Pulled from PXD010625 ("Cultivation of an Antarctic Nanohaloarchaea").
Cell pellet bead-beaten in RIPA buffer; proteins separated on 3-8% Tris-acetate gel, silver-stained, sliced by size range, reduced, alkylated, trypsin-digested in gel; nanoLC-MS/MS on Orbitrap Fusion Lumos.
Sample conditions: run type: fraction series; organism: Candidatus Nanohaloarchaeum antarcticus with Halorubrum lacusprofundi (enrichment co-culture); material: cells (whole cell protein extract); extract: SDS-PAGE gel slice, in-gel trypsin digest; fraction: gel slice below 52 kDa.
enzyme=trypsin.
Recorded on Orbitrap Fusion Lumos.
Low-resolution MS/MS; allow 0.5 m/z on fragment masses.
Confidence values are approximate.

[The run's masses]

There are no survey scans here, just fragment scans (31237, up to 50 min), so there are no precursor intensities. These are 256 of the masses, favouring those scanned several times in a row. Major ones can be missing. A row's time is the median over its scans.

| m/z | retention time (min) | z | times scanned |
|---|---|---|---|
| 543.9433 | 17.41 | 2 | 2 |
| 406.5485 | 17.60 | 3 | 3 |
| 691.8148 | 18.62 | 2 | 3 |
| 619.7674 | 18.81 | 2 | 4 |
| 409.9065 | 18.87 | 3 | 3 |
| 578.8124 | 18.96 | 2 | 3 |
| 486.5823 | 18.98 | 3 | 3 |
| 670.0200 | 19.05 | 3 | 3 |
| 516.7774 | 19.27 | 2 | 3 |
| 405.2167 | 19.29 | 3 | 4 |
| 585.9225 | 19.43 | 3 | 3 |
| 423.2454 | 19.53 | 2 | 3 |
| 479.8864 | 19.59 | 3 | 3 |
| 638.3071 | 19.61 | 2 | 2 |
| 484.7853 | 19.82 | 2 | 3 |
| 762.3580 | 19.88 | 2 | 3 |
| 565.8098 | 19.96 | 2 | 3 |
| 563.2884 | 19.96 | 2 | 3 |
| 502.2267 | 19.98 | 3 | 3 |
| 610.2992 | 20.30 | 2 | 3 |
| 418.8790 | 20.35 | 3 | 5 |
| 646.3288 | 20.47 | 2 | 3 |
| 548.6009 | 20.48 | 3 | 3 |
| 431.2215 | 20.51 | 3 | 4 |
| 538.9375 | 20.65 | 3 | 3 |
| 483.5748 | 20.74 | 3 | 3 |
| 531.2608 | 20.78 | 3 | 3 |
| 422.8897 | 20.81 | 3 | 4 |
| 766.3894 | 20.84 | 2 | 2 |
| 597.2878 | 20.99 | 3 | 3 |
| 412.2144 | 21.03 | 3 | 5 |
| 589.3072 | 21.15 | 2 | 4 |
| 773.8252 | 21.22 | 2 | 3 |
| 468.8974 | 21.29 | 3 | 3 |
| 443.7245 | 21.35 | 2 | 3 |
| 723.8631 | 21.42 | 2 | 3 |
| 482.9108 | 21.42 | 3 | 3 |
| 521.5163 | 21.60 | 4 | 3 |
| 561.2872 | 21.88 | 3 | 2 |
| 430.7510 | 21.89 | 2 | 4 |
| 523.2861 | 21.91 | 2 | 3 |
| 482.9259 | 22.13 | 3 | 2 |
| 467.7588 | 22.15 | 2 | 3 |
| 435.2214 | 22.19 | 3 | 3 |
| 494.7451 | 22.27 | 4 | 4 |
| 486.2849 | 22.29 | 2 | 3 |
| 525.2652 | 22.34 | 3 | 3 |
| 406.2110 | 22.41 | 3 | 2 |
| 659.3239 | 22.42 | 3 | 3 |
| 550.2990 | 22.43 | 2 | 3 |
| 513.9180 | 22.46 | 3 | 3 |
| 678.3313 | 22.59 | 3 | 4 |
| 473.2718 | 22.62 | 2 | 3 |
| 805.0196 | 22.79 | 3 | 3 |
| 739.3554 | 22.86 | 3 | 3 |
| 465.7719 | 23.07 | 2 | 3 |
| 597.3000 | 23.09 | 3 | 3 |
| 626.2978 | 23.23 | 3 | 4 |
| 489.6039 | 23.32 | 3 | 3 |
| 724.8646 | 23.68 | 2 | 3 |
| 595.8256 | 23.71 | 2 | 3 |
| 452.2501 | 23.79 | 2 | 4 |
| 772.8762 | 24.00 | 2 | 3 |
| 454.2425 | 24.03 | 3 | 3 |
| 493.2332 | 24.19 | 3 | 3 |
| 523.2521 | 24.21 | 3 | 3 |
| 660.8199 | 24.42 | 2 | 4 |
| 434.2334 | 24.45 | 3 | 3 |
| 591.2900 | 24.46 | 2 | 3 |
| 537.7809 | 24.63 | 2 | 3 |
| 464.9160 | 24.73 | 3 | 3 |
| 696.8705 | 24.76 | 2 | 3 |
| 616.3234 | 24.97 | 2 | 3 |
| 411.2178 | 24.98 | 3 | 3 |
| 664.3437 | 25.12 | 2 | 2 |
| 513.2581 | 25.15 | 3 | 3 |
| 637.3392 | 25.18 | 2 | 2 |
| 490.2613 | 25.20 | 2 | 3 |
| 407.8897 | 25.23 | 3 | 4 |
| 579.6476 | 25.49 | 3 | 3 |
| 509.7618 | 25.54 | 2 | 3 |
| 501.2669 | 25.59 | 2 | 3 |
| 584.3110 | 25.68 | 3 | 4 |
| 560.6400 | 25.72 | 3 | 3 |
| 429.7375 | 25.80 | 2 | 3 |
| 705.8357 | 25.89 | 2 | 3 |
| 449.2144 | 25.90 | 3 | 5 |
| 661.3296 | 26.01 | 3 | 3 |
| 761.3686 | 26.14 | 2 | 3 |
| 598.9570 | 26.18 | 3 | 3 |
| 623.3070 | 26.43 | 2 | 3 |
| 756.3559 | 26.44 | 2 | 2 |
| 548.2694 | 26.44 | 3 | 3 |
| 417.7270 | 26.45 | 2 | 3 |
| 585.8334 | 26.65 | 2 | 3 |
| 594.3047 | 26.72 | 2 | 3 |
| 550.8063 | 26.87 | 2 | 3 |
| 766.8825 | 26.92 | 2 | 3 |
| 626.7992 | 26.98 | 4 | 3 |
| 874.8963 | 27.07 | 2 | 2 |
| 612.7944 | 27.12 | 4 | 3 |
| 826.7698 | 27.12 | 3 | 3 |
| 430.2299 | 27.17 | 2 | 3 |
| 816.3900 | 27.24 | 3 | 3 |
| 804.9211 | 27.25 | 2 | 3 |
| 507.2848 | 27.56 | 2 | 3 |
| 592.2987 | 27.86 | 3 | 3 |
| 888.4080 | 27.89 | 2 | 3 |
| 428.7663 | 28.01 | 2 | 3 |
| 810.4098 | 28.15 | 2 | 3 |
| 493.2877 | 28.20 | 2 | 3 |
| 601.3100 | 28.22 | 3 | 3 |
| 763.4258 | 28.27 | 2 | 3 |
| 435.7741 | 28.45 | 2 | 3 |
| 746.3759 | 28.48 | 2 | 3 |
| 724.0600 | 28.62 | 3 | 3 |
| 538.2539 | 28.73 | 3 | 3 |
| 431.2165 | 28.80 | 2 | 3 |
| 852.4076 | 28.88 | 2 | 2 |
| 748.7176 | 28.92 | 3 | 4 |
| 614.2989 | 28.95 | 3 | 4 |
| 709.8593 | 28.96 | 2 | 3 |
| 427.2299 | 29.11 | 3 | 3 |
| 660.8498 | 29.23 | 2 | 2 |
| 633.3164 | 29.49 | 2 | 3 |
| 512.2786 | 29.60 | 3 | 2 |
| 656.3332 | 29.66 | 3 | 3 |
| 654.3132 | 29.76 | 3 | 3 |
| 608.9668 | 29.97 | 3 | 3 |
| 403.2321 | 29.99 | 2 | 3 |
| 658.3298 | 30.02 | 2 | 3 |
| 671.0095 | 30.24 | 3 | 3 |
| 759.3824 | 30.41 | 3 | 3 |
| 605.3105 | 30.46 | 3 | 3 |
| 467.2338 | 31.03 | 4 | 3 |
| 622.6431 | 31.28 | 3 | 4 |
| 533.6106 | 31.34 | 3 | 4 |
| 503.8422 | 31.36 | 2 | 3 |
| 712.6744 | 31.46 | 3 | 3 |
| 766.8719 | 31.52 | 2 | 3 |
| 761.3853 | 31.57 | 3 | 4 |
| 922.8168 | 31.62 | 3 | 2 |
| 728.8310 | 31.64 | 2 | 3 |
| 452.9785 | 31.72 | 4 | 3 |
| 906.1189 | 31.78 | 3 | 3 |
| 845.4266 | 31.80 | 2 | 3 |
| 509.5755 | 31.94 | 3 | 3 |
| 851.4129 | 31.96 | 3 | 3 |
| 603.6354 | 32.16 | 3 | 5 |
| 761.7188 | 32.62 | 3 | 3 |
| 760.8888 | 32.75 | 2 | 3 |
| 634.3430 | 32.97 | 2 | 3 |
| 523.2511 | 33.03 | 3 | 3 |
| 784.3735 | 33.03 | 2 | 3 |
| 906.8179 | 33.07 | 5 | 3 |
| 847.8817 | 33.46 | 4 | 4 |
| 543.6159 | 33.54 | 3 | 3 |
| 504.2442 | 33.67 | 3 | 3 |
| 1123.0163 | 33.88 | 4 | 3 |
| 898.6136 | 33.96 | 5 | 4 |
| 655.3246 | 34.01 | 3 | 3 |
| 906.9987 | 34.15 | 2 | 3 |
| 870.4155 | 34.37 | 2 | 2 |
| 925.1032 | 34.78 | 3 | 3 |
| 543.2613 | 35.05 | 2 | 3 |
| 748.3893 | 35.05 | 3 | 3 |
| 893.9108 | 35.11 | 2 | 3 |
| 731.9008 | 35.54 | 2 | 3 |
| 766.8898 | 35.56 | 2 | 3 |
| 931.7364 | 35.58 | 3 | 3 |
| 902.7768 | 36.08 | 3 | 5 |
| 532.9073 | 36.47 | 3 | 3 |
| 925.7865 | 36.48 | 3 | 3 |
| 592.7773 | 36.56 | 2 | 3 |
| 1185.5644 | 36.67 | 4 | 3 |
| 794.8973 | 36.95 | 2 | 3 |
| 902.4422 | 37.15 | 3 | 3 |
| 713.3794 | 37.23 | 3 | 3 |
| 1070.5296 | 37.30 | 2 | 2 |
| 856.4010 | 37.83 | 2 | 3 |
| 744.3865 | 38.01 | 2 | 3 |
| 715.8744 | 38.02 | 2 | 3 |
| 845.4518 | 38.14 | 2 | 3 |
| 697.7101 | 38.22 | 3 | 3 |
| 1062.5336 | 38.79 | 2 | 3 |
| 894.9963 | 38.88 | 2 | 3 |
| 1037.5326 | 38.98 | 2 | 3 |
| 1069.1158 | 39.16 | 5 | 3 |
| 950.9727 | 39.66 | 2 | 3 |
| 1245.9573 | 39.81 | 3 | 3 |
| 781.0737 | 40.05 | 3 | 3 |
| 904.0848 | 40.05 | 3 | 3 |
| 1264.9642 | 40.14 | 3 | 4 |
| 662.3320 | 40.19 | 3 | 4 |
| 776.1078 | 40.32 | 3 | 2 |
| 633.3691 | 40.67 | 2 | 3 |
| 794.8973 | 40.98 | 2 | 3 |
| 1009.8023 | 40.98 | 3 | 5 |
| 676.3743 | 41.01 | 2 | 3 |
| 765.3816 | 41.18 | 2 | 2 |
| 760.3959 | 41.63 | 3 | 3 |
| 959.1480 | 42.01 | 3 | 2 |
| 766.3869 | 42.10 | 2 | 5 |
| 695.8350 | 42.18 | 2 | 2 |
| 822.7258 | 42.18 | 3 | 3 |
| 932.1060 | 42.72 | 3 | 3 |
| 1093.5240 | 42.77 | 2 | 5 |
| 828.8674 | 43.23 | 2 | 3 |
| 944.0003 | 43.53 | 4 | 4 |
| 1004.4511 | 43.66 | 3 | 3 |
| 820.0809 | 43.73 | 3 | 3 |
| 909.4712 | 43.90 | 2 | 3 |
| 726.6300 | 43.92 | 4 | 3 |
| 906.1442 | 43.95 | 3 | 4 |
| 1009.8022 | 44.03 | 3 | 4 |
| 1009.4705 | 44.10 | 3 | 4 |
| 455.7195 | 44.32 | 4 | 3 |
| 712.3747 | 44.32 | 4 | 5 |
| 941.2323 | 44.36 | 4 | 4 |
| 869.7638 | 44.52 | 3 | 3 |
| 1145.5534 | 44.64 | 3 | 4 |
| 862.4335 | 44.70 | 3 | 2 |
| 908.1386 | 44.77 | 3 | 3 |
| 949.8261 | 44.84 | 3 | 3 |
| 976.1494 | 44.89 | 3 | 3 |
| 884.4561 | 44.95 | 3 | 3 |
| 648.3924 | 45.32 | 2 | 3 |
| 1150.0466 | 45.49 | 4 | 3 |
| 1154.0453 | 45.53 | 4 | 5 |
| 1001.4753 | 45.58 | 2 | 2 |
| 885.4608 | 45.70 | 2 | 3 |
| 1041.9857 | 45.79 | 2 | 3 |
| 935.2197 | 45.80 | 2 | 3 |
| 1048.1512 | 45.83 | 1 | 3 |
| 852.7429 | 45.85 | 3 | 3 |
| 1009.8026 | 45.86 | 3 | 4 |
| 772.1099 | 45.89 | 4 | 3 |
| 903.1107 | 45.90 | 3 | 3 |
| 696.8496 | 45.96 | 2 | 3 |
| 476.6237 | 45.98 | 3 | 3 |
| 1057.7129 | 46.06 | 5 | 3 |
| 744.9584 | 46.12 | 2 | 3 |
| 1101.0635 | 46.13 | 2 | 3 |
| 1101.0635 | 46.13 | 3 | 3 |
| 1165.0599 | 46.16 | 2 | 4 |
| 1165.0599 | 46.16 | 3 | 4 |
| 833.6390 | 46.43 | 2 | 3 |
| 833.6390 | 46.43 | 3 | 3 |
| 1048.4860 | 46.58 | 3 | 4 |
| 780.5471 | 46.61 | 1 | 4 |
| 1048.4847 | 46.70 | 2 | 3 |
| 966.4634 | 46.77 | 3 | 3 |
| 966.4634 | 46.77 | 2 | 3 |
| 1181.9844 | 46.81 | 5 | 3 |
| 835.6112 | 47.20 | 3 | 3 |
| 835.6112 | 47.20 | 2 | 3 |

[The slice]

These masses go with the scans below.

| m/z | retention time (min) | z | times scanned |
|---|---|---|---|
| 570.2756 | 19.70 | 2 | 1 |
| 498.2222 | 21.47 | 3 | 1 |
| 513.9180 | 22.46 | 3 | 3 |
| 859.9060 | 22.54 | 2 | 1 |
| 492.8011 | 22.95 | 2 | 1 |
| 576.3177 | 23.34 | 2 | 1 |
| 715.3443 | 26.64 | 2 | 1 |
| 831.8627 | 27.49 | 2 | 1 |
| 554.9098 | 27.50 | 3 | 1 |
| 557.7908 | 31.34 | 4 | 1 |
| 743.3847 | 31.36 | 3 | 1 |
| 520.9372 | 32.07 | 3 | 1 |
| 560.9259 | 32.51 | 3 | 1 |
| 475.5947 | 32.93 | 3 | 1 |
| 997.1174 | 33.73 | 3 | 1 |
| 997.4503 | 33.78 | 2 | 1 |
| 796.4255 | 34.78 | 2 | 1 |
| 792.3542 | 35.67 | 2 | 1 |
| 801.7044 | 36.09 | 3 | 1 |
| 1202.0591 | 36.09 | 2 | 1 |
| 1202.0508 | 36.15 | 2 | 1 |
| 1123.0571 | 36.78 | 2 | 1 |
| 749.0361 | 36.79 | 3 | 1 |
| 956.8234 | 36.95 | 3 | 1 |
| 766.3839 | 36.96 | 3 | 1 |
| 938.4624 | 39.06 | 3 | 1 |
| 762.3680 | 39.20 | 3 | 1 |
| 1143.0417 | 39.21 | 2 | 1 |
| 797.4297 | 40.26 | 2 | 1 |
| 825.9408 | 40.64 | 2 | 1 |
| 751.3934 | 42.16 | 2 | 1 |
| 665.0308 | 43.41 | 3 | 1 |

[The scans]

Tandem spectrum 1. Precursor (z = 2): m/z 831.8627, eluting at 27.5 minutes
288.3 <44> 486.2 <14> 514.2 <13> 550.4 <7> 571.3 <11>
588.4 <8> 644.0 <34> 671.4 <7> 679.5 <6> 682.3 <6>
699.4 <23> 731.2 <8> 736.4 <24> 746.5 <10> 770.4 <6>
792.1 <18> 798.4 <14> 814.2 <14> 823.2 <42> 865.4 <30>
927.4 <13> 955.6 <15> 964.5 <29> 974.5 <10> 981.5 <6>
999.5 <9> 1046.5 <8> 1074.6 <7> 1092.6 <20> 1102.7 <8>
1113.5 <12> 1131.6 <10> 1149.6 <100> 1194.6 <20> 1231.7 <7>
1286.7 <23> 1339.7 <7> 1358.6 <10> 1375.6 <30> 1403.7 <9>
Match: C[Carbamidomethyl]SEHGQVEGEFDLR
Certainty: firm, 99%
Runners-up: -
Fragment matches:
288.3  y2
486.2  a4
514.2  b4
550.4  y4
571.3  b5
644.0  y11²⁺
671.4  a6
679.5  y5
682.3  b6-NH3
699.4  b6 or y12-H2O²⁺
736.4  y6
770.4  a7
798.4  b7
823.2  p-H2O²⁺
865.4  y7
927.4  b8
964.5  y8
1074.6  y9-H2O
1092.6  y9
1113.5  b10
1131.6  y10-H2O
1149.6  y10
1286.7  y11
1358.6  b12-NH3
1375.6  b12

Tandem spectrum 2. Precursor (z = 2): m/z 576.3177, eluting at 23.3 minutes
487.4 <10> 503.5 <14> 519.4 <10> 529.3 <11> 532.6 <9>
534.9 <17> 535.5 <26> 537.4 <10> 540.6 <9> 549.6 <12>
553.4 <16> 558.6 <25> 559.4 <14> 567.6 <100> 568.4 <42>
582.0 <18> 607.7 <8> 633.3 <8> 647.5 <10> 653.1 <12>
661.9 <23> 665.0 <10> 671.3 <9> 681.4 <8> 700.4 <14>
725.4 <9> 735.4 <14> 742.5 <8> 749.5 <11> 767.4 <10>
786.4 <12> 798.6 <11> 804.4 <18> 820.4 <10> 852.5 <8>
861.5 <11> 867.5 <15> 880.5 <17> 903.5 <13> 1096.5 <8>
Match: RDITLSGHPR
Certainty: speculative, 35%
Runners-up: DRQSPPPAKR [speculative, 15%]
Fragment matches, assuming the first:
553.4  y5
567.6  p-H2O²⁺
725.4  b7-H2O
767.4  y7
880.5  y8 or b8

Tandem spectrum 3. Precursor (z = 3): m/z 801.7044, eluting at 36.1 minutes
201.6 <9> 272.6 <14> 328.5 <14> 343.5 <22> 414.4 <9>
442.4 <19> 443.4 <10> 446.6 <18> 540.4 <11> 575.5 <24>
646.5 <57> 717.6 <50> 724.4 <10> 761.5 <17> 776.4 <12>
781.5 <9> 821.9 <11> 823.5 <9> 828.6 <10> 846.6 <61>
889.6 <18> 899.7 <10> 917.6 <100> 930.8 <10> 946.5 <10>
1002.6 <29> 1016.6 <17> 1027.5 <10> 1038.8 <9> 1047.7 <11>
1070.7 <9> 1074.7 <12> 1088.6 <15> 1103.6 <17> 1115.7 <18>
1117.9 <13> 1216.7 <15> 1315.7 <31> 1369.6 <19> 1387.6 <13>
Match: AAEAVGFDPDDPDSVAEAAETVAR
Certainty: firm, 99%
Runners-up: -
Fragment matches:
343.5  b4
414.4  a5
442.4  b5
446.6  y4
575.5  y5
646.5  y6 or b7
717.6  y7
761.5  b8
821.9  y16²⁺
828.6  y8-H2O
846.6  y8
899.7  y9-H2O
917.6  y9
1016.6  y10
1070.7  b11-H2O or b22-H2O²⁺
1088.6  b11
1103.6  y11
1315.7  y13
1369.6  b14-H2O
1387.6  b14

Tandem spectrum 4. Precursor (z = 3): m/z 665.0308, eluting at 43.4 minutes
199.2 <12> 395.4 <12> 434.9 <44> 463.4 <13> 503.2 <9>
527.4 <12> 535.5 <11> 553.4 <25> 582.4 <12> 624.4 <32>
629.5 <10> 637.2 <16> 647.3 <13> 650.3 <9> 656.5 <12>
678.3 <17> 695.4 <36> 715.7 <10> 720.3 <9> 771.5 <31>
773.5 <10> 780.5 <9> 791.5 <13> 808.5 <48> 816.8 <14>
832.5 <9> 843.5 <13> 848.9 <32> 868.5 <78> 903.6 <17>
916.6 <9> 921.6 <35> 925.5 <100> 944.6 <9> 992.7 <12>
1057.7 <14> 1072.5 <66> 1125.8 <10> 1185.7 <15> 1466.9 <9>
Match: IINGEPALLFGPFAGFTTK
Certainty: firm, 99%
Runners-up: -
Fragment matches:
199.2  a2
434.9  y8²⁺
463.4  y9²⁺
527.4  b5
553.4  y5
624.4  y6 or b6
650.3  y12²⁺
678.3  b7-NH3
695.4  b7
771.5  y7
780.5  a8
791.5  b8-NH3
808.5  b8
868.5  y8
903.6  b9-H2O
921.6  b9
925.5  y9
1072.5  y10
1125.8  b11
1185.7  y11
1466.9  y14

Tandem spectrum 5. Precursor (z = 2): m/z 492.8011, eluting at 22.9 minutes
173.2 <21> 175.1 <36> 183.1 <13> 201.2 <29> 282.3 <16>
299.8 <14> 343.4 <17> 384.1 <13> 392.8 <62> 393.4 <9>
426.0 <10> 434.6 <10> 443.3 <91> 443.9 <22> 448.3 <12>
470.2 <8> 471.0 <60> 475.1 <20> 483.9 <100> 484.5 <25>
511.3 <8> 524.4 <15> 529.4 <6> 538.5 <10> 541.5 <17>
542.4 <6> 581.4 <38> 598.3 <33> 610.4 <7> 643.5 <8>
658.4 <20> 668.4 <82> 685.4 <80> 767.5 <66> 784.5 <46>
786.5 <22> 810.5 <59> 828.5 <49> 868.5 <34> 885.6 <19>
Match: VTVSGPIRR
Certainty: firm, 99%
Runners-up: -
Fragment matches:
173.2  a2
175.1  y1
183.1  b2-H2O
201.2  b2
282.3  b3-H2O
299.8  y5²⁺
343.4  y6²⁺
392.8  y7²⁺
443.3  y8²⁺
483.9  p-H2O²⁺
524.4  y4-NH3
541.5  y4 or b6
598.3  y5
685.4  y6
784.5  y7
810.5  b8
885.6  y8

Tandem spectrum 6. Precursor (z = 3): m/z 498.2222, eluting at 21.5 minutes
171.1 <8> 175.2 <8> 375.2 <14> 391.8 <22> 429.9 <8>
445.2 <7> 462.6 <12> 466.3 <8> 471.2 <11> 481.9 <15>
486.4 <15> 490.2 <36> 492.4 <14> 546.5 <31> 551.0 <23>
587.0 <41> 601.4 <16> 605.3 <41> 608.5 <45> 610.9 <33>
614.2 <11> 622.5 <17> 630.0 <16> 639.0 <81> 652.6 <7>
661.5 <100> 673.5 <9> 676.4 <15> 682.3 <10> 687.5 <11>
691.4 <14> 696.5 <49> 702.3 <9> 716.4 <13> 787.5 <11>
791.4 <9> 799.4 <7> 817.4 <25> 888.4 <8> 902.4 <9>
Match: TDTRIDDADDAER
Certainty: firm, 99%
Runners-up: -
Fragment matches:
175.2  y1
375.2  y3
490.2  y4
492.4  p-H2O³⁺
605.3  y5
630.0  y11-H2O²⁺
639.0  y11²⁺
676.4  y6
687.5  y12-H2O²⁺
696.5  y12²⁺
702.3  b6
791.4  y7
799.4  b7-H2O
817.4  b7
888.4  b8

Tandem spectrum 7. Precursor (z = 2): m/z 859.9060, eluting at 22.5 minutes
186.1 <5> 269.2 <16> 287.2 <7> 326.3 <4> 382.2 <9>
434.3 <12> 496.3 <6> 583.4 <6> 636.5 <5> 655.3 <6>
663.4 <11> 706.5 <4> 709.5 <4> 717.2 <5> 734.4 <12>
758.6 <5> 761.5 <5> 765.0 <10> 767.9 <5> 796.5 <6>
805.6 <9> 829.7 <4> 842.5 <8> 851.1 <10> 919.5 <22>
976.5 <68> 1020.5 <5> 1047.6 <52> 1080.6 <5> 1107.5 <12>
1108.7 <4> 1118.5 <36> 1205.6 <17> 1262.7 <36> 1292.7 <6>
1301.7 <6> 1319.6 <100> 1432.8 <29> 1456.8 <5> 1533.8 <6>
Match: NATLGGSAAGGGAAGGDTASR
Certainty: firm, 99%
Runners-up: -
Fragment matches:
186.1  b2
269.2  b3-H2O
287.2  b3
382.2  b4-H2O
434.3  y4
496.3  b6-H2O
583.4  b7-H2O
655.3  b8-NH3
663.4  y7
734.4  y8
758.6  y19-H2O²⁺
805.6  y9
851.1  p-H2O²⁺
919.5  y11
976.5  y12
1047.6  y13
1118.5  y14
1205.6  y15
1262.7  y16
1301.7  y17-H2O
1319.6  y17
1432.8  y18
1533.8  y19

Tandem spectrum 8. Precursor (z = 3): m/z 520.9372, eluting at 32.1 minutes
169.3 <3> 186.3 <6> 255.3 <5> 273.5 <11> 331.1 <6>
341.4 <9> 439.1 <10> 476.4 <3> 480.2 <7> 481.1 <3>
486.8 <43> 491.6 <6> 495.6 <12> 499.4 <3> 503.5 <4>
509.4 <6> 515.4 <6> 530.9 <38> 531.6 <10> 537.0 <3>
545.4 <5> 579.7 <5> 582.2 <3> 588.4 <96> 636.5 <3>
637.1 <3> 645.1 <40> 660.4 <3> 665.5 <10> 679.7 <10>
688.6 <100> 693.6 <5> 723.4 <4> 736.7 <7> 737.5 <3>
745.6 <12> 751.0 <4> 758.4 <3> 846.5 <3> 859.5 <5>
Match: ANSLDALTDDLRTR
Certainty: firm, 99%
Runners-up: -
Fragment matches:
169.3  b2-NH3
186.3  b2
255.3  b3-H2O
273.5  y4²⁺ or b3
439.1  y7²⁺
495.6  y8²⁺
530.9  y9²⁺
545.4  y4
588.4  y10²⁺
645.1  y11²⁺
660.4  y5
679.7  y12-H2O²⁺
688.6  y12²⁺
745.6  y13²⁺

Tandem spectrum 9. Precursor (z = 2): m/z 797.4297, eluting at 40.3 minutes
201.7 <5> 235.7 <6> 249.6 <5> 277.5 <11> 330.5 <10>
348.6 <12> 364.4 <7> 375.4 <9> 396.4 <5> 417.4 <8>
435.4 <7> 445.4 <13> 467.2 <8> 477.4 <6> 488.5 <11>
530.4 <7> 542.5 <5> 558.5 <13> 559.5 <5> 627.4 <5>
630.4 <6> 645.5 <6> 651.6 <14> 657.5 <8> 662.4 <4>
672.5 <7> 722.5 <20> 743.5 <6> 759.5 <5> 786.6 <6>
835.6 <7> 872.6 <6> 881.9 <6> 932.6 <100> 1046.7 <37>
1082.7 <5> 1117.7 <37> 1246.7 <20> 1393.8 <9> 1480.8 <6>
Match: LSFEANPIAYIVEK
Certainty: firm, 99%
Runners-up: -
Fragment matches:
330.5  b3-H2O
348.6  b3
375.4  y3
467.2  y8²⁺
477.4  b4
488.5  y4
530.4  b5-H2O
645.5  b6-NH3
651.6  y5
662.4  b6
722.5  y6
759.5  b7
835.6  y7
872.6  b8
932.6  y8
1046.7  y9
1117.7  y10
1246.7  y11
1393.8  y12
1480.8  y13

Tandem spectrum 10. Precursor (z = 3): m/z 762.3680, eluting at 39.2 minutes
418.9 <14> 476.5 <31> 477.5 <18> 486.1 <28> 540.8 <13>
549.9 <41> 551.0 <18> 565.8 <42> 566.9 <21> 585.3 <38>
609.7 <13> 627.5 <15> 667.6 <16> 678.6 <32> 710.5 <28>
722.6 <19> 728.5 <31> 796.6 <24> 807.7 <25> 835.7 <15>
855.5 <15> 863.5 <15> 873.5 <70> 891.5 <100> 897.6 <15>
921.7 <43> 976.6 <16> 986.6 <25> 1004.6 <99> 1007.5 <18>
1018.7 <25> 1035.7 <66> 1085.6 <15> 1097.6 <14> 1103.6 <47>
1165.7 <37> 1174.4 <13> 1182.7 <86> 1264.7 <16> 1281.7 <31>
Match: ENHDMTYIVFNNEIFGLTK
Certainty: firm, 99%
Runners-up: -
Fragment matches:
565.8  y5
566.9  y5 13C
627.5  b5
678.6  y6
710.5  b6-H2O
728.5  b6
807.7  y7
863.5  a7
873.5  b7-H2O
891.5  b7
921.7  y8
976.6  a8
986.6  b8-H2O
1004.6  b8
1018.7  y9-NH3
1035.7  y9
1085.6  b9-H2O
1103.6  b9
1182.7  y10
1281.7  y11

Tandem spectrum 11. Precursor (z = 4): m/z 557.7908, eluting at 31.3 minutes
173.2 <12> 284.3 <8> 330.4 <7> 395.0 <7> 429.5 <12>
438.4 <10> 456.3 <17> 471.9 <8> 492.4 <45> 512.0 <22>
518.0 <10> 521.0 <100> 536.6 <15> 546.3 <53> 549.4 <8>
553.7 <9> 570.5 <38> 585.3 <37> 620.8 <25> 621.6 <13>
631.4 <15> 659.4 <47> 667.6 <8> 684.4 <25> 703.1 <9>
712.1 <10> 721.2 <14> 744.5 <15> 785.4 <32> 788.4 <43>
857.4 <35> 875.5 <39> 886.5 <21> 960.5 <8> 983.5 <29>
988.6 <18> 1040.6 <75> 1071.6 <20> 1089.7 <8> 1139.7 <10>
Match: RQFNIESLTVGPTTVEGHSR
Certainty: firm, 99%
Runners-up: -
Fragment matches:
284.3  y5-H2O²⁺
330.4  b5²⁺
395.0  b6²⁺
438.4  b7²⁺
456.3  y4
492.4  y9²⁺
512.0  y10-H2O²⁺
521.0  y10²⁺
546.3  b4
553.7  p-H2O⁴⁺
570.5  y11²⁺
585.3  y5
620.8  y12²⁺
631.4  a5
659.4  b5
684.4  y6
712.1  y14-H2O²⁺
721.2  y14²⁺
785.4  y7
788.4  b6
857.4  b7-H2O
875.5  b7
886.5  y8
960.5  a8
983.5  y9
988.6  b8
1040.6  y10
1071.6  b9-H2O
1089.7  b9
1139.7  y11

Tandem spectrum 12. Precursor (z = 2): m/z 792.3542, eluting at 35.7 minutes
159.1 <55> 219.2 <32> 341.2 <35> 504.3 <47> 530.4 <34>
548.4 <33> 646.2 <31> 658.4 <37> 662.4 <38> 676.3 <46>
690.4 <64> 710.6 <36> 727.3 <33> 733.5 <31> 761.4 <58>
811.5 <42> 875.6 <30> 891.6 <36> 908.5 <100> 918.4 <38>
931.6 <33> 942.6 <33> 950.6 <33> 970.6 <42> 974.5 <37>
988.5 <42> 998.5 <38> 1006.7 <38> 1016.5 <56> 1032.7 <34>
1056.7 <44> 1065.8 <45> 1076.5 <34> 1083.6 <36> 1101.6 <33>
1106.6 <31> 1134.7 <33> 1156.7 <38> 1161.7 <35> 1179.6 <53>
Match: AVFETQPGDAYWAE
Certainty: good, 90%
Runners-up: -
Fragment matches:
159.1  imm(W)
219.2  y2
548.4  b5
658.4  b6-H2O
676.3  b6
811.5  y7
908.5  y8
998.5  b10-H2O
1016.5  b10
1179.6  b11

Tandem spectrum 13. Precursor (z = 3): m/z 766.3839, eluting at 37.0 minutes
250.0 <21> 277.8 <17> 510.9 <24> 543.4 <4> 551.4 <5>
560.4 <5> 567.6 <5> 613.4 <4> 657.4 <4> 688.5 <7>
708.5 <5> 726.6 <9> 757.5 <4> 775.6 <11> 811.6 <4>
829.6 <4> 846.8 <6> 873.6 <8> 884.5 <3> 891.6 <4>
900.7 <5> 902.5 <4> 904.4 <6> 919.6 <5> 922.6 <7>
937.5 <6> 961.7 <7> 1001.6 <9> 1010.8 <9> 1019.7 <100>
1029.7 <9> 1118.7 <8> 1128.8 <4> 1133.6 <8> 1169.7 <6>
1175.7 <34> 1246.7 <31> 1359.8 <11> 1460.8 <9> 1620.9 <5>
Match: YLVNDAC[Carbamidomethyl]TLAGVPFSHGSIFK selected as M+1
Certainty: tentative, 55%
Runners-up: YLVN[Deamidated]DAC[Carbamidomethyl]TLAGVPFSHGSIFK [tentative, 45%]
Fragment matches, assuming the first:
551.4  y5
688.5  y6
757.5  y7-H2O
775.6  y7
846.8  y16²⁺
873.6  b16²⁺
919.6  b8-H2O
922.6  y8
937.5  b8
1001.6  y9-H2O or y19-H2O²⁺
1010.8  y19²⁺
1019.7  y9
1118.7  y10
1175.7  y11
1246.7  y12
1359.8  y13
1460.8  y14
1620.9  y15

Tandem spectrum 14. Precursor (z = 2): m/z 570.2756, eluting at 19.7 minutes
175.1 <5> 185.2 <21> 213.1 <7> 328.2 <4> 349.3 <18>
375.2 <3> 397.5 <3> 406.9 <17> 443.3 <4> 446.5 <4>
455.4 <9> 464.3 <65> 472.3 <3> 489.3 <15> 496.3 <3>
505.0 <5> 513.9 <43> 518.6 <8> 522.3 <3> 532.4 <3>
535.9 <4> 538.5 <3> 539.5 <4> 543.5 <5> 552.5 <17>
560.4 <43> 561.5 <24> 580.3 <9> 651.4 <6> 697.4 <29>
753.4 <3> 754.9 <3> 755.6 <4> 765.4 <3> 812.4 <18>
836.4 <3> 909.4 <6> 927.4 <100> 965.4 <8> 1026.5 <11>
Match: LVDDHANAER
Certainty: firm, 99%
Runners-up: -
Fragment matches:
175.1  y1
185.2  a2
213.1  b2
328.2  b3
349.3  y6²⁺
375.2  y3
406.9  y7²⁺
443.3  b4
455.4  y8-H2O²⁺
464.3  y8²⁺
472.3  y4-NH3
489.3  y4
513.9  y9²⁺
560.4  y5
580.3  b5
651.4  b6
697.4  y6
765.4  b7
812.4  y7
836.4  b8
909.4  y8-H2O
927.4  y8
965.4  b9
1026.5  y9

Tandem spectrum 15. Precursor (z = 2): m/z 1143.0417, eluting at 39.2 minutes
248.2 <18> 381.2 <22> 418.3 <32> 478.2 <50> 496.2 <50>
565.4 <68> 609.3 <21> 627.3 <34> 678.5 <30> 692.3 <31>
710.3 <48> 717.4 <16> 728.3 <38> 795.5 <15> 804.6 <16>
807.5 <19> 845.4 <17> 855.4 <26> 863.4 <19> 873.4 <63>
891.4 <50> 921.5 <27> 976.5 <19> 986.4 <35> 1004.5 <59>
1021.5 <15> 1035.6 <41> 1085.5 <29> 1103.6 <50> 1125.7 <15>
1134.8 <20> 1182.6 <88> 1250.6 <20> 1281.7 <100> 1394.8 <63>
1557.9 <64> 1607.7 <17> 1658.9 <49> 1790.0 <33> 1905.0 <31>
Same neutral mass as scan 10, at another charge and at about the same time. Shared peaks include scan 10's b9, y5, y6, y7, y8, y9, y10 and y11.
Match: ENHDMTYIVFNNEIFGLTK
Certainty: good, 90%
Runners-up: -
Fragment matches:
248.2  y2
381.2  b3
418.3  y4
478.2  b4-H2O
496.2  b4
565.4  y5
609.3  b5-H2O
627.3  b5
678.5  y6
710.3  b6-H2O
728.3  b6
795.5  b13-H2O²⁺
804.6  b13²⁺
807.5  y7
863.4  a7
873.4  b7-H2O
891.4  b7
921.5  y8
976.5  a8
986.4  b8-H2O
1004.5  b8
1021.5  y17²⁺
1035.6  y9
1085.5  b9-H2O
1103.6  b9
1182.6  y10
1250.6  b10
1281.7  y11
1394.8  y12
1557.9  y13
1607.7  b13
1658.9  y14
1790.0  y15
1905.0  y16

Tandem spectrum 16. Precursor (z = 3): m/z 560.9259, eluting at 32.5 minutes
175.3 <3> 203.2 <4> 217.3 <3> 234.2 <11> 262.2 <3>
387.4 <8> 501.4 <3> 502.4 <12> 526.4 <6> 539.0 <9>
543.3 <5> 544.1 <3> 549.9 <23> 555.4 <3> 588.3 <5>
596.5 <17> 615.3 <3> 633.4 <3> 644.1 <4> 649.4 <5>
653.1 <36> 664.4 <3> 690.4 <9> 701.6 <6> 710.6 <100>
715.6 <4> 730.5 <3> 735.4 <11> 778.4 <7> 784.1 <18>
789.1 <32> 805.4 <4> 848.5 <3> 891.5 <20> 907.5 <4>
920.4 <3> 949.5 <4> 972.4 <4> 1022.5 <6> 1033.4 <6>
Match: NFDIDRDDGMDVLR
Certainty: firm, 99%
Runners-up: -
Fragment matches:
175.3  y1
234.2  a2
262.2  b2
387.4  y3
502.4  y4
539.0  y9²⁺
588.3  b5-NH3
596.5  y10²⁺
615.3  y5-H2O
633.4  y5
653.1  y11²⁺
690.4  y6
710.6  y12²⁺
784.1  y13²⁺
805.4  y7
920.4  y8

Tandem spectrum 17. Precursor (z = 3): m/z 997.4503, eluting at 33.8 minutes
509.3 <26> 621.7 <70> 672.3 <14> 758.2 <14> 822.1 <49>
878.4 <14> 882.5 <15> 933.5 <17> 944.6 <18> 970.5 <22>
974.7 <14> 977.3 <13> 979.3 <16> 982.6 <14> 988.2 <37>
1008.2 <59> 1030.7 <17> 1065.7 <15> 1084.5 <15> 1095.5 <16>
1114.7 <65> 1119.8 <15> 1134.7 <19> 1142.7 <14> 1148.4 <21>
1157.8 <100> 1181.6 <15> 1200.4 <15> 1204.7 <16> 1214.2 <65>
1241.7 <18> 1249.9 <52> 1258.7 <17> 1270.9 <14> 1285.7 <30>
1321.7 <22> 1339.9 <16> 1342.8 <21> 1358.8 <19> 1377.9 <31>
Match: AYADAALSPDAWDERVYNVGSNDGNYR selected as M+1
Certainty: good, 90%
Runners-up: -
Fragment matches:
509.3  y4
822.1  y14²⁺
882.5  y8
1008.2  y17²⁺
1065.7  y18²⁺
1095.5  y10
1157.8  y20²⁺
1214.2  y21²⁺
1249.9  y22²⁺
1258.7  y11
1342.8  y24²⁺
1377.9  y25²⁺

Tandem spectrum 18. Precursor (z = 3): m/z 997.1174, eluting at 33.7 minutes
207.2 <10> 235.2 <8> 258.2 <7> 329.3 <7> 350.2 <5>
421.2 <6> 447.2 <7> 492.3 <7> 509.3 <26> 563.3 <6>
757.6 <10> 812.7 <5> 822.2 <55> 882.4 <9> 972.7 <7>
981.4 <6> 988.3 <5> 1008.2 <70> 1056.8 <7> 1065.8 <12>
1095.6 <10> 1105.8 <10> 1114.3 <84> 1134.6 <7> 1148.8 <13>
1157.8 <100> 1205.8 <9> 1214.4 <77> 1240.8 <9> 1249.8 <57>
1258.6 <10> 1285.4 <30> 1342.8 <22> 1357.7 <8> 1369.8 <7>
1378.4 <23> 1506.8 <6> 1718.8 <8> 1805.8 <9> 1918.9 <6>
Match: AYADAALSPDAWDERVYNVGSNDGNYR
Certainty: firm, 99%
Runners-up: -
Fragment matches:
207.2  a2
235.2  b2
421.2  b4
509.3  y4
563.3  b6
757.6  y13²⁺
822.2  y14²⁺
882.4  y8
972.7  y16²⁺
981.4  y9
1008.2  y17²⁺
1056.8  y18-H2O²⁺
1065.8  y18²⁺
1095.6  y10
1105.8  y19-NH3²⁺
1114.3  y19²⁺
1148.8  y20-H2O²⁺
1157.8  y20²⁺
1205.8  y21-NH3²⁺
1214.4  y21²⁺
1240.8  y22-H2O²⁺
1249.8  y22²⁺
1258.6  y11
1285.4  y23²⁺
1342.8  y24²⁺
1357.7  y12
1378.4  y25²⁺

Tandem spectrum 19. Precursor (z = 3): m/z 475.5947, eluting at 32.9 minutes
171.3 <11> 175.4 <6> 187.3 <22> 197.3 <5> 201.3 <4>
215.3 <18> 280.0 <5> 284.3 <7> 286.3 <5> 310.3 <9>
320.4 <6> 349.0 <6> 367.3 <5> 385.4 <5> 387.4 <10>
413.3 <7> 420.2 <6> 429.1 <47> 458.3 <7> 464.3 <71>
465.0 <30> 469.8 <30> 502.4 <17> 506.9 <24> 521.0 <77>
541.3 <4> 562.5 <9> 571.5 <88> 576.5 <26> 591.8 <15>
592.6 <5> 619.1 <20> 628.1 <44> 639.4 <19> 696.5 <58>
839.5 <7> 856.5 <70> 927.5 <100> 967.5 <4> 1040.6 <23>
Match: GLLTLAC[Carbamidomethyl]GHDVLR
Certainty: firm, 99%
Runners-up: -
Fragment matches:
171.3  b2
175.4  y1
284.3  b3
286.3  y7³⁺
320.4  y5²⁺
349.0  y6²⁺
367.3  b4-H2O
385.4  b4
387.4  y3
429.1  y7²⁺
464.3  y8²⁺
469.8  p-H2O³⁺
502.4  y4
521.0  y9²⁺
562.5  y10-H2O²⁺
571.5  y10²⁺
619.1  y11-H2O²⁺
628.1  y11²⁺
639.4  y5
696.5  y6
839.5  y7-NH3
856.5  y7
927.5  y8
1040.6  y9

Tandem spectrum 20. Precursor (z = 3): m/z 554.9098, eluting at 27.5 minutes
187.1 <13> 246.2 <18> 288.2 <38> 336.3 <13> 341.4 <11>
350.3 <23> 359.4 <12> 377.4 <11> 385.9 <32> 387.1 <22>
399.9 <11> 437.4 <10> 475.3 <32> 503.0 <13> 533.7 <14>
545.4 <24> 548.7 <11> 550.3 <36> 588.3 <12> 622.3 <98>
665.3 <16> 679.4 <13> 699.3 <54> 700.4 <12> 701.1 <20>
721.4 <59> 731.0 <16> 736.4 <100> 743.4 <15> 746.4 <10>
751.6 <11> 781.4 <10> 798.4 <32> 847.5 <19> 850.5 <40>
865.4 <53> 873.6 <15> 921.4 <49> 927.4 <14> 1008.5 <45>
Same neutral mass as scan 1, at another charge and at about the same time. The peaks in common include that scan's b7, b8, y2, y4, y5, y6 and y7.
Match: C[Carbamidomethyl]SEHGQVEGEFDLR
Certainty: firm, 99%
Runners-up: -
Fragment matches:
288.2  y2
350.3  b6²⁺
399.9  b7²⁺
550.3  y4
679.4  y5
699.3  b6
700.4  b6 13C
736.4  y6
798.4  b7
847.5  y7-H2O
865.4  y7
927.4  b8

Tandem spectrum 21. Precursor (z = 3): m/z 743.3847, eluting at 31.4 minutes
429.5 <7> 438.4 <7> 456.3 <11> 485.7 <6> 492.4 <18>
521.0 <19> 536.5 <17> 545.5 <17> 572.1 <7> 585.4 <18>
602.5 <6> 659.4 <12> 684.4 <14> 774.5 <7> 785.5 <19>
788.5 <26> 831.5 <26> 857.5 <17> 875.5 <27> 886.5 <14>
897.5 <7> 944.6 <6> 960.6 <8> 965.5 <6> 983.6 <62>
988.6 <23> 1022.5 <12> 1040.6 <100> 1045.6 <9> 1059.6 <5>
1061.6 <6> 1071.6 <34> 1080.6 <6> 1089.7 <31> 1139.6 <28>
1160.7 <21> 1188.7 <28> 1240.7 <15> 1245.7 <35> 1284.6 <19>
The same neutral mass as scan 11, at another charge and at about the same time. Recurring here: that scan's y6, y7, y8, y9, y9²⁺, y10, y10²⁺ and y11.
Match: RQFNIESLTVGPTTVEGHSR
Certainty: firm, 99%
Runners-up: -
Fragment matches:
456.3  y4
492.4  y9²⁺
521.0  y10²⁺
545.5  b9²⁺
585.4  y5
659.4  b5
684.4  y6
785.5  y7
788.5  b6
857.5  b7-H2O
875.5  b7
886.5  y8
960.6  a8
965.5  y9-H2O
983.6  y9
988.6  b8
1040.6  y10
1061.6  a9
1071.6  b9-H2O
1089.7  b9
1139.6  y11
1188.7  b10
1240.7  y12
1245.7  b11

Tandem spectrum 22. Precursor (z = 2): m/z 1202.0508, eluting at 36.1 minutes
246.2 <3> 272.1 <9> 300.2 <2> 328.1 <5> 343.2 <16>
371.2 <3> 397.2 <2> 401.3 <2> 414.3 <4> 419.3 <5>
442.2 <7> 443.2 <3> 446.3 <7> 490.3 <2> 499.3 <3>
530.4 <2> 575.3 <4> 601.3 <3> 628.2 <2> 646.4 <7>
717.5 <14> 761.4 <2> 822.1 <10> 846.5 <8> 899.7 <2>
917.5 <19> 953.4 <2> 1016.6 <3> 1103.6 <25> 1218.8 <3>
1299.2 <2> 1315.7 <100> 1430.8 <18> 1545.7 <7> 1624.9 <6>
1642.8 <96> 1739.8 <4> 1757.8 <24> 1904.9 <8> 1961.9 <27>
Same neutral mass as scan 3, in a different charge state and at about the same time. Shared peaks include that scan's y5, y7, y8, y9, y10, y11, y13 and y16²⁺.
Match: AAEAVGFDPDDPDSVAEAAETVAR
Certainty: firm, 99%
Runners-up: -
Fragment matches:
246.2  y2
272.1  b3
328.1  y3-NH3
343.2  b4
414.3  a5
442.2  b5
446.3  y4
499.3  b6
575.3  y5
628.2  b7-H2O
717.5  y7
761.4  b8
822.1  y16²⁺
846.5  y8
917.5  y9
1016.6  y10
1103.6  y11
1218.8  y12
1315.7  y13
1430.8  y14
1545.7  y15
1624.9  y16-H2O
1642.8  y16
1757.8  y17 or b18
1904.9  y18
1961.9  y19

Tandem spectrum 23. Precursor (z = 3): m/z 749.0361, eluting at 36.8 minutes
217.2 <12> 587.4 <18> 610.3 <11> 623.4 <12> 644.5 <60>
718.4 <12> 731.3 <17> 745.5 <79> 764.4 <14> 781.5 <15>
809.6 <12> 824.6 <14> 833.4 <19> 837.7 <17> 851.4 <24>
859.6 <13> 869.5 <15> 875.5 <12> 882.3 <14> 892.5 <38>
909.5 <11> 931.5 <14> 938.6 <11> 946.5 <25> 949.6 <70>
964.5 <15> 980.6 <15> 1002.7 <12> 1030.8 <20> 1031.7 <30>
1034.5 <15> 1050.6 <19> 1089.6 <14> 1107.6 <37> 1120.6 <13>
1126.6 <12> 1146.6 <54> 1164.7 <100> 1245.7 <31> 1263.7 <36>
Match: TDETYTASIVGGTGFTGGELLR
Certainty: firm, 99%
Runners-up: -
Fragment matches:
217.2  b2
587.4  y5
610.3  b5
623.4  y13-H2O²⁺
644.5  y6
745.5  y7
764.4  b7-H2O
809.6  y17-H2O²⁺
851.4  b8-H2O
869.5  b8
875.5  y8-NH3
892.5  y8
931.5  y9-H2O
949.6  y9
964.5  b9-H2O
1050.6  y10
1089.6  y11-H2O
1107.6  y11
1164.7  y12
1263.7  y13

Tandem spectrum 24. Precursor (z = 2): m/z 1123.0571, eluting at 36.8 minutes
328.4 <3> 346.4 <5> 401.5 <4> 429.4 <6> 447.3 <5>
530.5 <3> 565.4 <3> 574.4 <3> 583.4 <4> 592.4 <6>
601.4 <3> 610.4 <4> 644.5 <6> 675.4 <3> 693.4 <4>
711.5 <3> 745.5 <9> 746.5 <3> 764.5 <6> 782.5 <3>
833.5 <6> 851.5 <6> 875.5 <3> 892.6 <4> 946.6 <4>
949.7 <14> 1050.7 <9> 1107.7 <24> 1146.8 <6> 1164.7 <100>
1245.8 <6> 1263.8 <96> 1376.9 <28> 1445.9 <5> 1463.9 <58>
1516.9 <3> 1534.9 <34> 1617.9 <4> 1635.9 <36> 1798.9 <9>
The same neutral mass as scan 23, at another charge and at about the same time. Shared peaks include that scan's y6, y7, y8, y9, y10, y11, y12 and y13.
Match: TDETYTASIVGGTGFTGGELLR
Certainty: firm, 99%
Runners-up: -
Fragment matches:
346.4  b3
401.5  y3
429.4  b4-H2O
447.3  b4
530.5  y4
592.4  b5-H2O
610.4  b5
644.5  y6
693.4  b6-H2O
711.5  b6
745.5  y7
746.5  y7 13C
764.5  b7-H2O
782.5  b7
851.5  b8-H2O
875.5  y8-NH3
892.6  y8
949.7  y9
1050.7  y10
1107.7  y11
1146.8  y12-H2O
1164.7  y12
1245.8  y13-H2O
1263.8  y13
1376.9  y14
1445.9  y15-H2O
1463.9  y15
1516.9  y16-H2O
1534.9  y16
1617.9  y17-H2O
1635.9  y17
1798.9  y18

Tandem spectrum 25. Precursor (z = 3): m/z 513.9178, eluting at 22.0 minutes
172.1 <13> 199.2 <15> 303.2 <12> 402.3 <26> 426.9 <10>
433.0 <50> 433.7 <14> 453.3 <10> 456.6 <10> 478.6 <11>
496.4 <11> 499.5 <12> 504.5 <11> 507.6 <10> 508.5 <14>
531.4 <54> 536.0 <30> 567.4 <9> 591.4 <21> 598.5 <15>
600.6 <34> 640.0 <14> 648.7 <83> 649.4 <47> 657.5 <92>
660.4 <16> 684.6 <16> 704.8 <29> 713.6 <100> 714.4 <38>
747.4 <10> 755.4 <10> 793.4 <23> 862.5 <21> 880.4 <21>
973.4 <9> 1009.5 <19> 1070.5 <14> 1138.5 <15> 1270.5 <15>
Match: GNAPEGEESHATALR selected as M+1
Certainty: good, 90%
Runners-up: -
Fragment matches:
172.1  b2
433.0  y12³⁺
456.6  y13³⁺
504.5  b10²⁺
531.4  y5
536.0  y10²⁺
600.6  y11²⁺
640.0  y12-H2O²⁺
648.7  y12²⁺
684.6  y13²⁺
755.4  y7
1070.5  y10

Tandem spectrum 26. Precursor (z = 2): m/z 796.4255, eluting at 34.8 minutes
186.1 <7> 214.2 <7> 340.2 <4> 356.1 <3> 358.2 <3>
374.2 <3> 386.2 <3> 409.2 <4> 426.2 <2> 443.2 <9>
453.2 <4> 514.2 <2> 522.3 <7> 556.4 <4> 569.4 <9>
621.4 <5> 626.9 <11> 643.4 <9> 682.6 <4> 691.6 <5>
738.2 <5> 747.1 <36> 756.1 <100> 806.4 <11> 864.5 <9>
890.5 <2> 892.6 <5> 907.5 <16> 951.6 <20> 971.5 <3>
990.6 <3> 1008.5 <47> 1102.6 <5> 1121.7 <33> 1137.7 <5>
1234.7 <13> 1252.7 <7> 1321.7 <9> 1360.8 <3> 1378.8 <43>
Match: NVGSLLTTYSIGPNR
Certainty: firm, 99%
Runners-up: -
Fragment matches:
186.1  a2
214.2  b2
340.2  b4-H2O
358.2  b4
386.2  y3
426.2  y4-NH3
443.2  y4
453.2  b5-H2O
643.4  y6
806.4  y7
890.5  y8-NH3
907.5  y8
990.6  y9-H2O
1008.5  y9
1121.7  y10
1234.7  y11
1321.7  y12
1360.8  y13-H2O
1378.8  y13

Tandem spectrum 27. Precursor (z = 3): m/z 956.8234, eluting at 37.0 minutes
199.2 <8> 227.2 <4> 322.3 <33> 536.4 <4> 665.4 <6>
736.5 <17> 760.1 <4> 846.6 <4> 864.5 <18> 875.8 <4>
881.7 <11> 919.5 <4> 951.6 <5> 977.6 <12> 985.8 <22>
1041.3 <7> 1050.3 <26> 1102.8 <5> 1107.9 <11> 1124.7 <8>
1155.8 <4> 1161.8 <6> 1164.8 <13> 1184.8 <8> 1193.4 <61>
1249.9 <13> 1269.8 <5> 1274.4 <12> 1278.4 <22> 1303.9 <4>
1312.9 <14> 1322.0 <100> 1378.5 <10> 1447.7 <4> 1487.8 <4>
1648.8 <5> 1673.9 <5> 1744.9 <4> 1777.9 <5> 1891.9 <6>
Match: LLSGLGNDEPTRQYEAFLKAEVDFR
Certainty: firm, 99%
Runners-up: -
Fragment matches:
199.2  a2
227.2  b2
322.3  y2
536.4  y4
665.4  y5
736.5  y6
846.6  y7-H2O
864.5  y7
881.7  y23³⁺
919.5  y24³⁺
977.6  y8
985.8  y16²⁺
1041.3  y17-H2O²⁺
1050.3  y17²⁺
1102.8  b20²⁺
1107.9  y18²⁺
1124.7  y9
1155.8  y19-H2O²⁺
1164.8  y19²⁺
1193.4  y20²⁺
1249.9  y21²⁺
1274.4  b23²⁺
1278.4  y22²⁺
1312.9  y23-H2O²⁺
1322.0  y23²⁺
1378.5  y24²⁺
1487.8  y12
1673.9  b15
1744.9  b16
1891.9  b17

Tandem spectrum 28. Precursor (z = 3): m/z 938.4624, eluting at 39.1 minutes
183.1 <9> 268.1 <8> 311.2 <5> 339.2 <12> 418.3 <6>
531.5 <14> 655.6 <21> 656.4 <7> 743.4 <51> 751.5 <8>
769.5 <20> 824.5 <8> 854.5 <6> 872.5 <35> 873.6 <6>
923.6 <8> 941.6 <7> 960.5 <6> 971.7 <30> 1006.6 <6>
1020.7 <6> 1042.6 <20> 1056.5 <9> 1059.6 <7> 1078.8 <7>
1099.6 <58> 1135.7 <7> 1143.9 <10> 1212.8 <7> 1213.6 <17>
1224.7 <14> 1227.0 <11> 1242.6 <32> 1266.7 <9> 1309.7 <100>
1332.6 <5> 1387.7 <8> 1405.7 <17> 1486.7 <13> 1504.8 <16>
Match: TATGDPLLGDDEGYVPLGAVEPDLGSVR
Certainty: firm, 99%
Runners-up: -
Fragment matches:
418.3  y4
531.5  y5
655.6  y13²⁺
743.4  y7
751.5  b8-H2O
769.5  b8
854.5  y8-H2O
872.5  y8
873.6  y8 13C
923.6  b10-H2O
941.6  b10
971.7  y9 or b20²⁺
1042.6  y10
1056.5  b11
1099.6  y11
1212.8  y12
1224.7  b13-H2O
1227.0  b25²⁺
1242.6  b13
1309.7  y13
1387.7  b14-H2O
1405.7  b14
1486.7  b15-H2O
1504.8  b15

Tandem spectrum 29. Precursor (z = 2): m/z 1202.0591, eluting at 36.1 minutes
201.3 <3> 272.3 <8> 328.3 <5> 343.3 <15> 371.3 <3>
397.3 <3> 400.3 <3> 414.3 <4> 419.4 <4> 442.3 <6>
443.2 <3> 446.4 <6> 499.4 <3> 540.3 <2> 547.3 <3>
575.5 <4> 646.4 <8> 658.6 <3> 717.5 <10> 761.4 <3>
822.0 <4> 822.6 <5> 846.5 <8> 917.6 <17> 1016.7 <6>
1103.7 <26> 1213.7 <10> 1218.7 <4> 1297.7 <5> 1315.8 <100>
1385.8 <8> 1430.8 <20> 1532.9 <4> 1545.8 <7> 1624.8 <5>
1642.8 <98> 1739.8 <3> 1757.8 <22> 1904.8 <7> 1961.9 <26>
Same neutral mass as scan 3, at another charge and at about the same time. Shared peaks include that scan's y5, y7, y8, y9, y10, y11, y13 and y16²⁺.
Match: AAEAVGFDPDDPDSVAEAAETVAR
Certainty: good, 90%
Runners-up: -
Fragment matches:
272.3  b3
328.3  y3-NH3
343.3  b4
414.3  a5
442.3  b5
446.4  y4
499.4  b6
575.5  y5
646.4  y6 or b7
658.6  y13²⁺
717.5  y7
761.4  b8
822.0  y16²⁺
846.5  y8
917.6  y9
1016.7  y10
1103.7  y11
1218.7  y12
1297.7  y13-H2O
1315.8  y13
1430.8  y14
1545.8  y15
1624.8  y16-H2O
1642.8  y16
1757.8  b18 or y17
1904.8  y18
1961.9  y19

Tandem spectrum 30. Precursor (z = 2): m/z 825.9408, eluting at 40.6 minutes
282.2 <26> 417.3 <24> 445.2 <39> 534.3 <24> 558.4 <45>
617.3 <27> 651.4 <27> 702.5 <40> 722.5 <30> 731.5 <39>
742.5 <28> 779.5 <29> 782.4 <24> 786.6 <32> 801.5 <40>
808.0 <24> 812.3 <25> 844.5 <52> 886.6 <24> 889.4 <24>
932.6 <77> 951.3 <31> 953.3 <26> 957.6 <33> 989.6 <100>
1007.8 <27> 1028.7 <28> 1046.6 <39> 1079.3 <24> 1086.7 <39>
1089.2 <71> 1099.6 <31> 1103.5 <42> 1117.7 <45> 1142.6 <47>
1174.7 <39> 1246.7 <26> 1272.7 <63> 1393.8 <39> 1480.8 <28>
Match: no peptide assigned

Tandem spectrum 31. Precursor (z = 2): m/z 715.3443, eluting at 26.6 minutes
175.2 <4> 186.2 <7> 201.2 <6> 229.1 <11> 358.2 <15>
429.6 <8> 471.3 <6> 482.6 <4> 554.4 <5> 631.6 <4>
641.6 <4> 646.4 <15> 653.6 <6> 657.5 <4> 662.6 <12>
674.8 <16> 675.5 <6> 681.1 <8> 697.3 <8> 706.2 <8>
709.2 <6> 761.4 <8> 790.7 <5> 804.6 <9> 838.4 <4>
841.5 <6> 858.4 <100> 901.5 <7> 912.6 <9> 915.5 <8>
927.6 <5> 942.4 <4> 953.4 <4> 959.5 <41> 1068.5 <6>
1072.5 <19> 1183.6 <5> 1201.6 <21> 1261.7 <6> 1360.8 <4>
Match: VEELTPDEVNER
Certainty: firm, 99%
Runners-up: -
Fragment matches:
175.2  y1
201.2  a2
229.1  b2
358.2  b3
471.3  b4
554.4  b5-H2O
646.4  y5
706.2  p-H2O²⁺
761.4  y6
841.5  y7-NH3
858.4  y7
942.4  y8-NH3
959.5  y8
1072.5  y9
1183.6  y10-H2O
1201.6  y10

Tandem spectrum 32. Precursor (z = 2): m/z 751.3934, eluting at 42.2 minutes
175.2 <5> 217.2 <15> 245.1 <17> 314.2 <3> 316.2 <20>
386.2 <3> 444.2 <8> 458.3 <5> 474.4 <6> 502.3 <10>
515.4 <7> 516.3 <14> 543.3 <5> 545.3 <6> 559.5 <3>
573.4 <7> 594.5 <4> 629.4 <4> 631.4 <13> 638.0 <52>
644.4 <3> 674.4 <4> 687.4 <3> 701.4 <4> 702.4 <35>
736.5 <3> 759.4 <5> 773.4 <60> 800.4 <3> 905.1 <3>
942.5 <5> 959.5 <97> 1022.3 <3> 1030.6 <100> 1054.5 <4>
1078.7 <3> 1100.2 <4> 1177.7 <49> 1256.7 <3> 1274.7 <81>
Match: AGVPFAWAADLIDR
Certainty: firm, 99%
Runners-up: -
Fragment matches:
175.2  y1
386.2  y3-NH3
444.2  a5
515.4  a6
516.3  y4
543.3  b6
631.4  y5
638.0  y11²⁺
687.4  y12²⁺
701.4  a7
702.4  y6
773.4  y7
800.4  b8
942.5  y8-NH3
959.5  y8
1030.6  y9
1177.7  y10
1256.7  y11-H2O
1274.7  y11

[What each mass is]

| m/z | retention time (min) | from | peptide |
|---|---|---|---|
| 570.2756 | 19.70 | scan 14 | LVDDHANAER |
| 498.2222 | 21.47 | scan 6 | TDTRIDDADDAER |
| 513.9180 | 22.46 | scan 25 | GNAPEGEESHATALR selected as M+1 |
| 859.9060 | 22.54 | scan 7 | NATLGGSAAGGGAAGGDTASR |
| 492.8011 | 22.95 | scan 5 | VTVSGPIRR |
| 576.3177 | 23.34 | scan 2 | RDITLSGHPR (only a guess) |
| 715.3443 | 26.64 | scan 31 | VEELTPDEVNER |
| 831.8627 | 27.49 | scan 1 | C[Carbamidomethyl]SEHGQVEGEFDLR |
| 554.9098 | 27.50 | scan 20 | C[Carbamidomethyl]SEHGQVEGEFDLR |
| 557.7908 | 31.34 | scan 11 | RQFNIESLTVGPTTVEGHSR |
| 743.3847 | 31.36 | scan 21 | RQFNIESLTVGPTTVEGHSR |
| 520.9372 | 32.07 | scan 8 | ANSLDALTDDLRTR |
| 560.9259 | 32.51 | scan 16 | NFDIDRDDGMDVLR |
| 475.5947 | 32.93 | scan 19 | GLLTLAC[Carbamidomethyl]GHDVLR |
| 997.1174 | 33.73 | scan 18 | AYADAALSPDAWDERVYNVGSNDGNYR |
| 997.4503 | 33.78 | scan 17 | AYADAALSPDAWDERVYNVGSNDGNYR selected as M+1 |
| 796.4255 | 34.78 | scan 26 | NVGSLLTTYSIGPNR |
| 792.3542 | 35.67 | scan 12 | AVFETQPGDAYWAE |
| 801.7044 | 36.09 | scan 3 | AAEAVGFDPDDPDSVAEAAETVAR |
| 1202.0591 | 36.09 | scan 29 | AAEAVGFDPDDPDSVAEAAETVAR |
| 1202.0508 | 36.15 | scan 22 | AAEAVGFDPDDPDSVAEAAETVAR |
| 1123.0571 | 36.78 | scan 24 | TDETYTASIVGGTGFTGGELLR |
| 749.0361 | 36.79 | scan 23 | TDETYTASIVGGTGFTGGELLR |
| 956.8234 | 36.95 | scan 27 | LLSGLGNDEPTRQYEAFLKAEVDFR |
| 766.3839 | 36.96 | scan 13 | YLVNDAC[Carbamidomethyl]TLAGVPFSHGSIFK selected as M+1 (uncertain) |
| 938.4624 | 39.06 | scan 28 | TATGDPLLGDDEGYVPLGAVEPDLGSVR |
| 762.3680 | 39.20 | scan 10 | ENHDMTYIVFNNEIFGLTK |
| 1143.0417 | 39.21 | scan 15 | ENHDMTYIVFNNEIFGLTK |
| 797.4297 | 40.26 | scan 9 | LSFEANPIAYIVEK |
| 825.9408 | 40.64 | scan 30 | not assigned |
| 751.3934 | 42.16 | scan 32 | AGVPFAWAADLIDR |
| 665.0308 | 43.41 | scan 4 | IINGEPALLFGPFAGFTTK |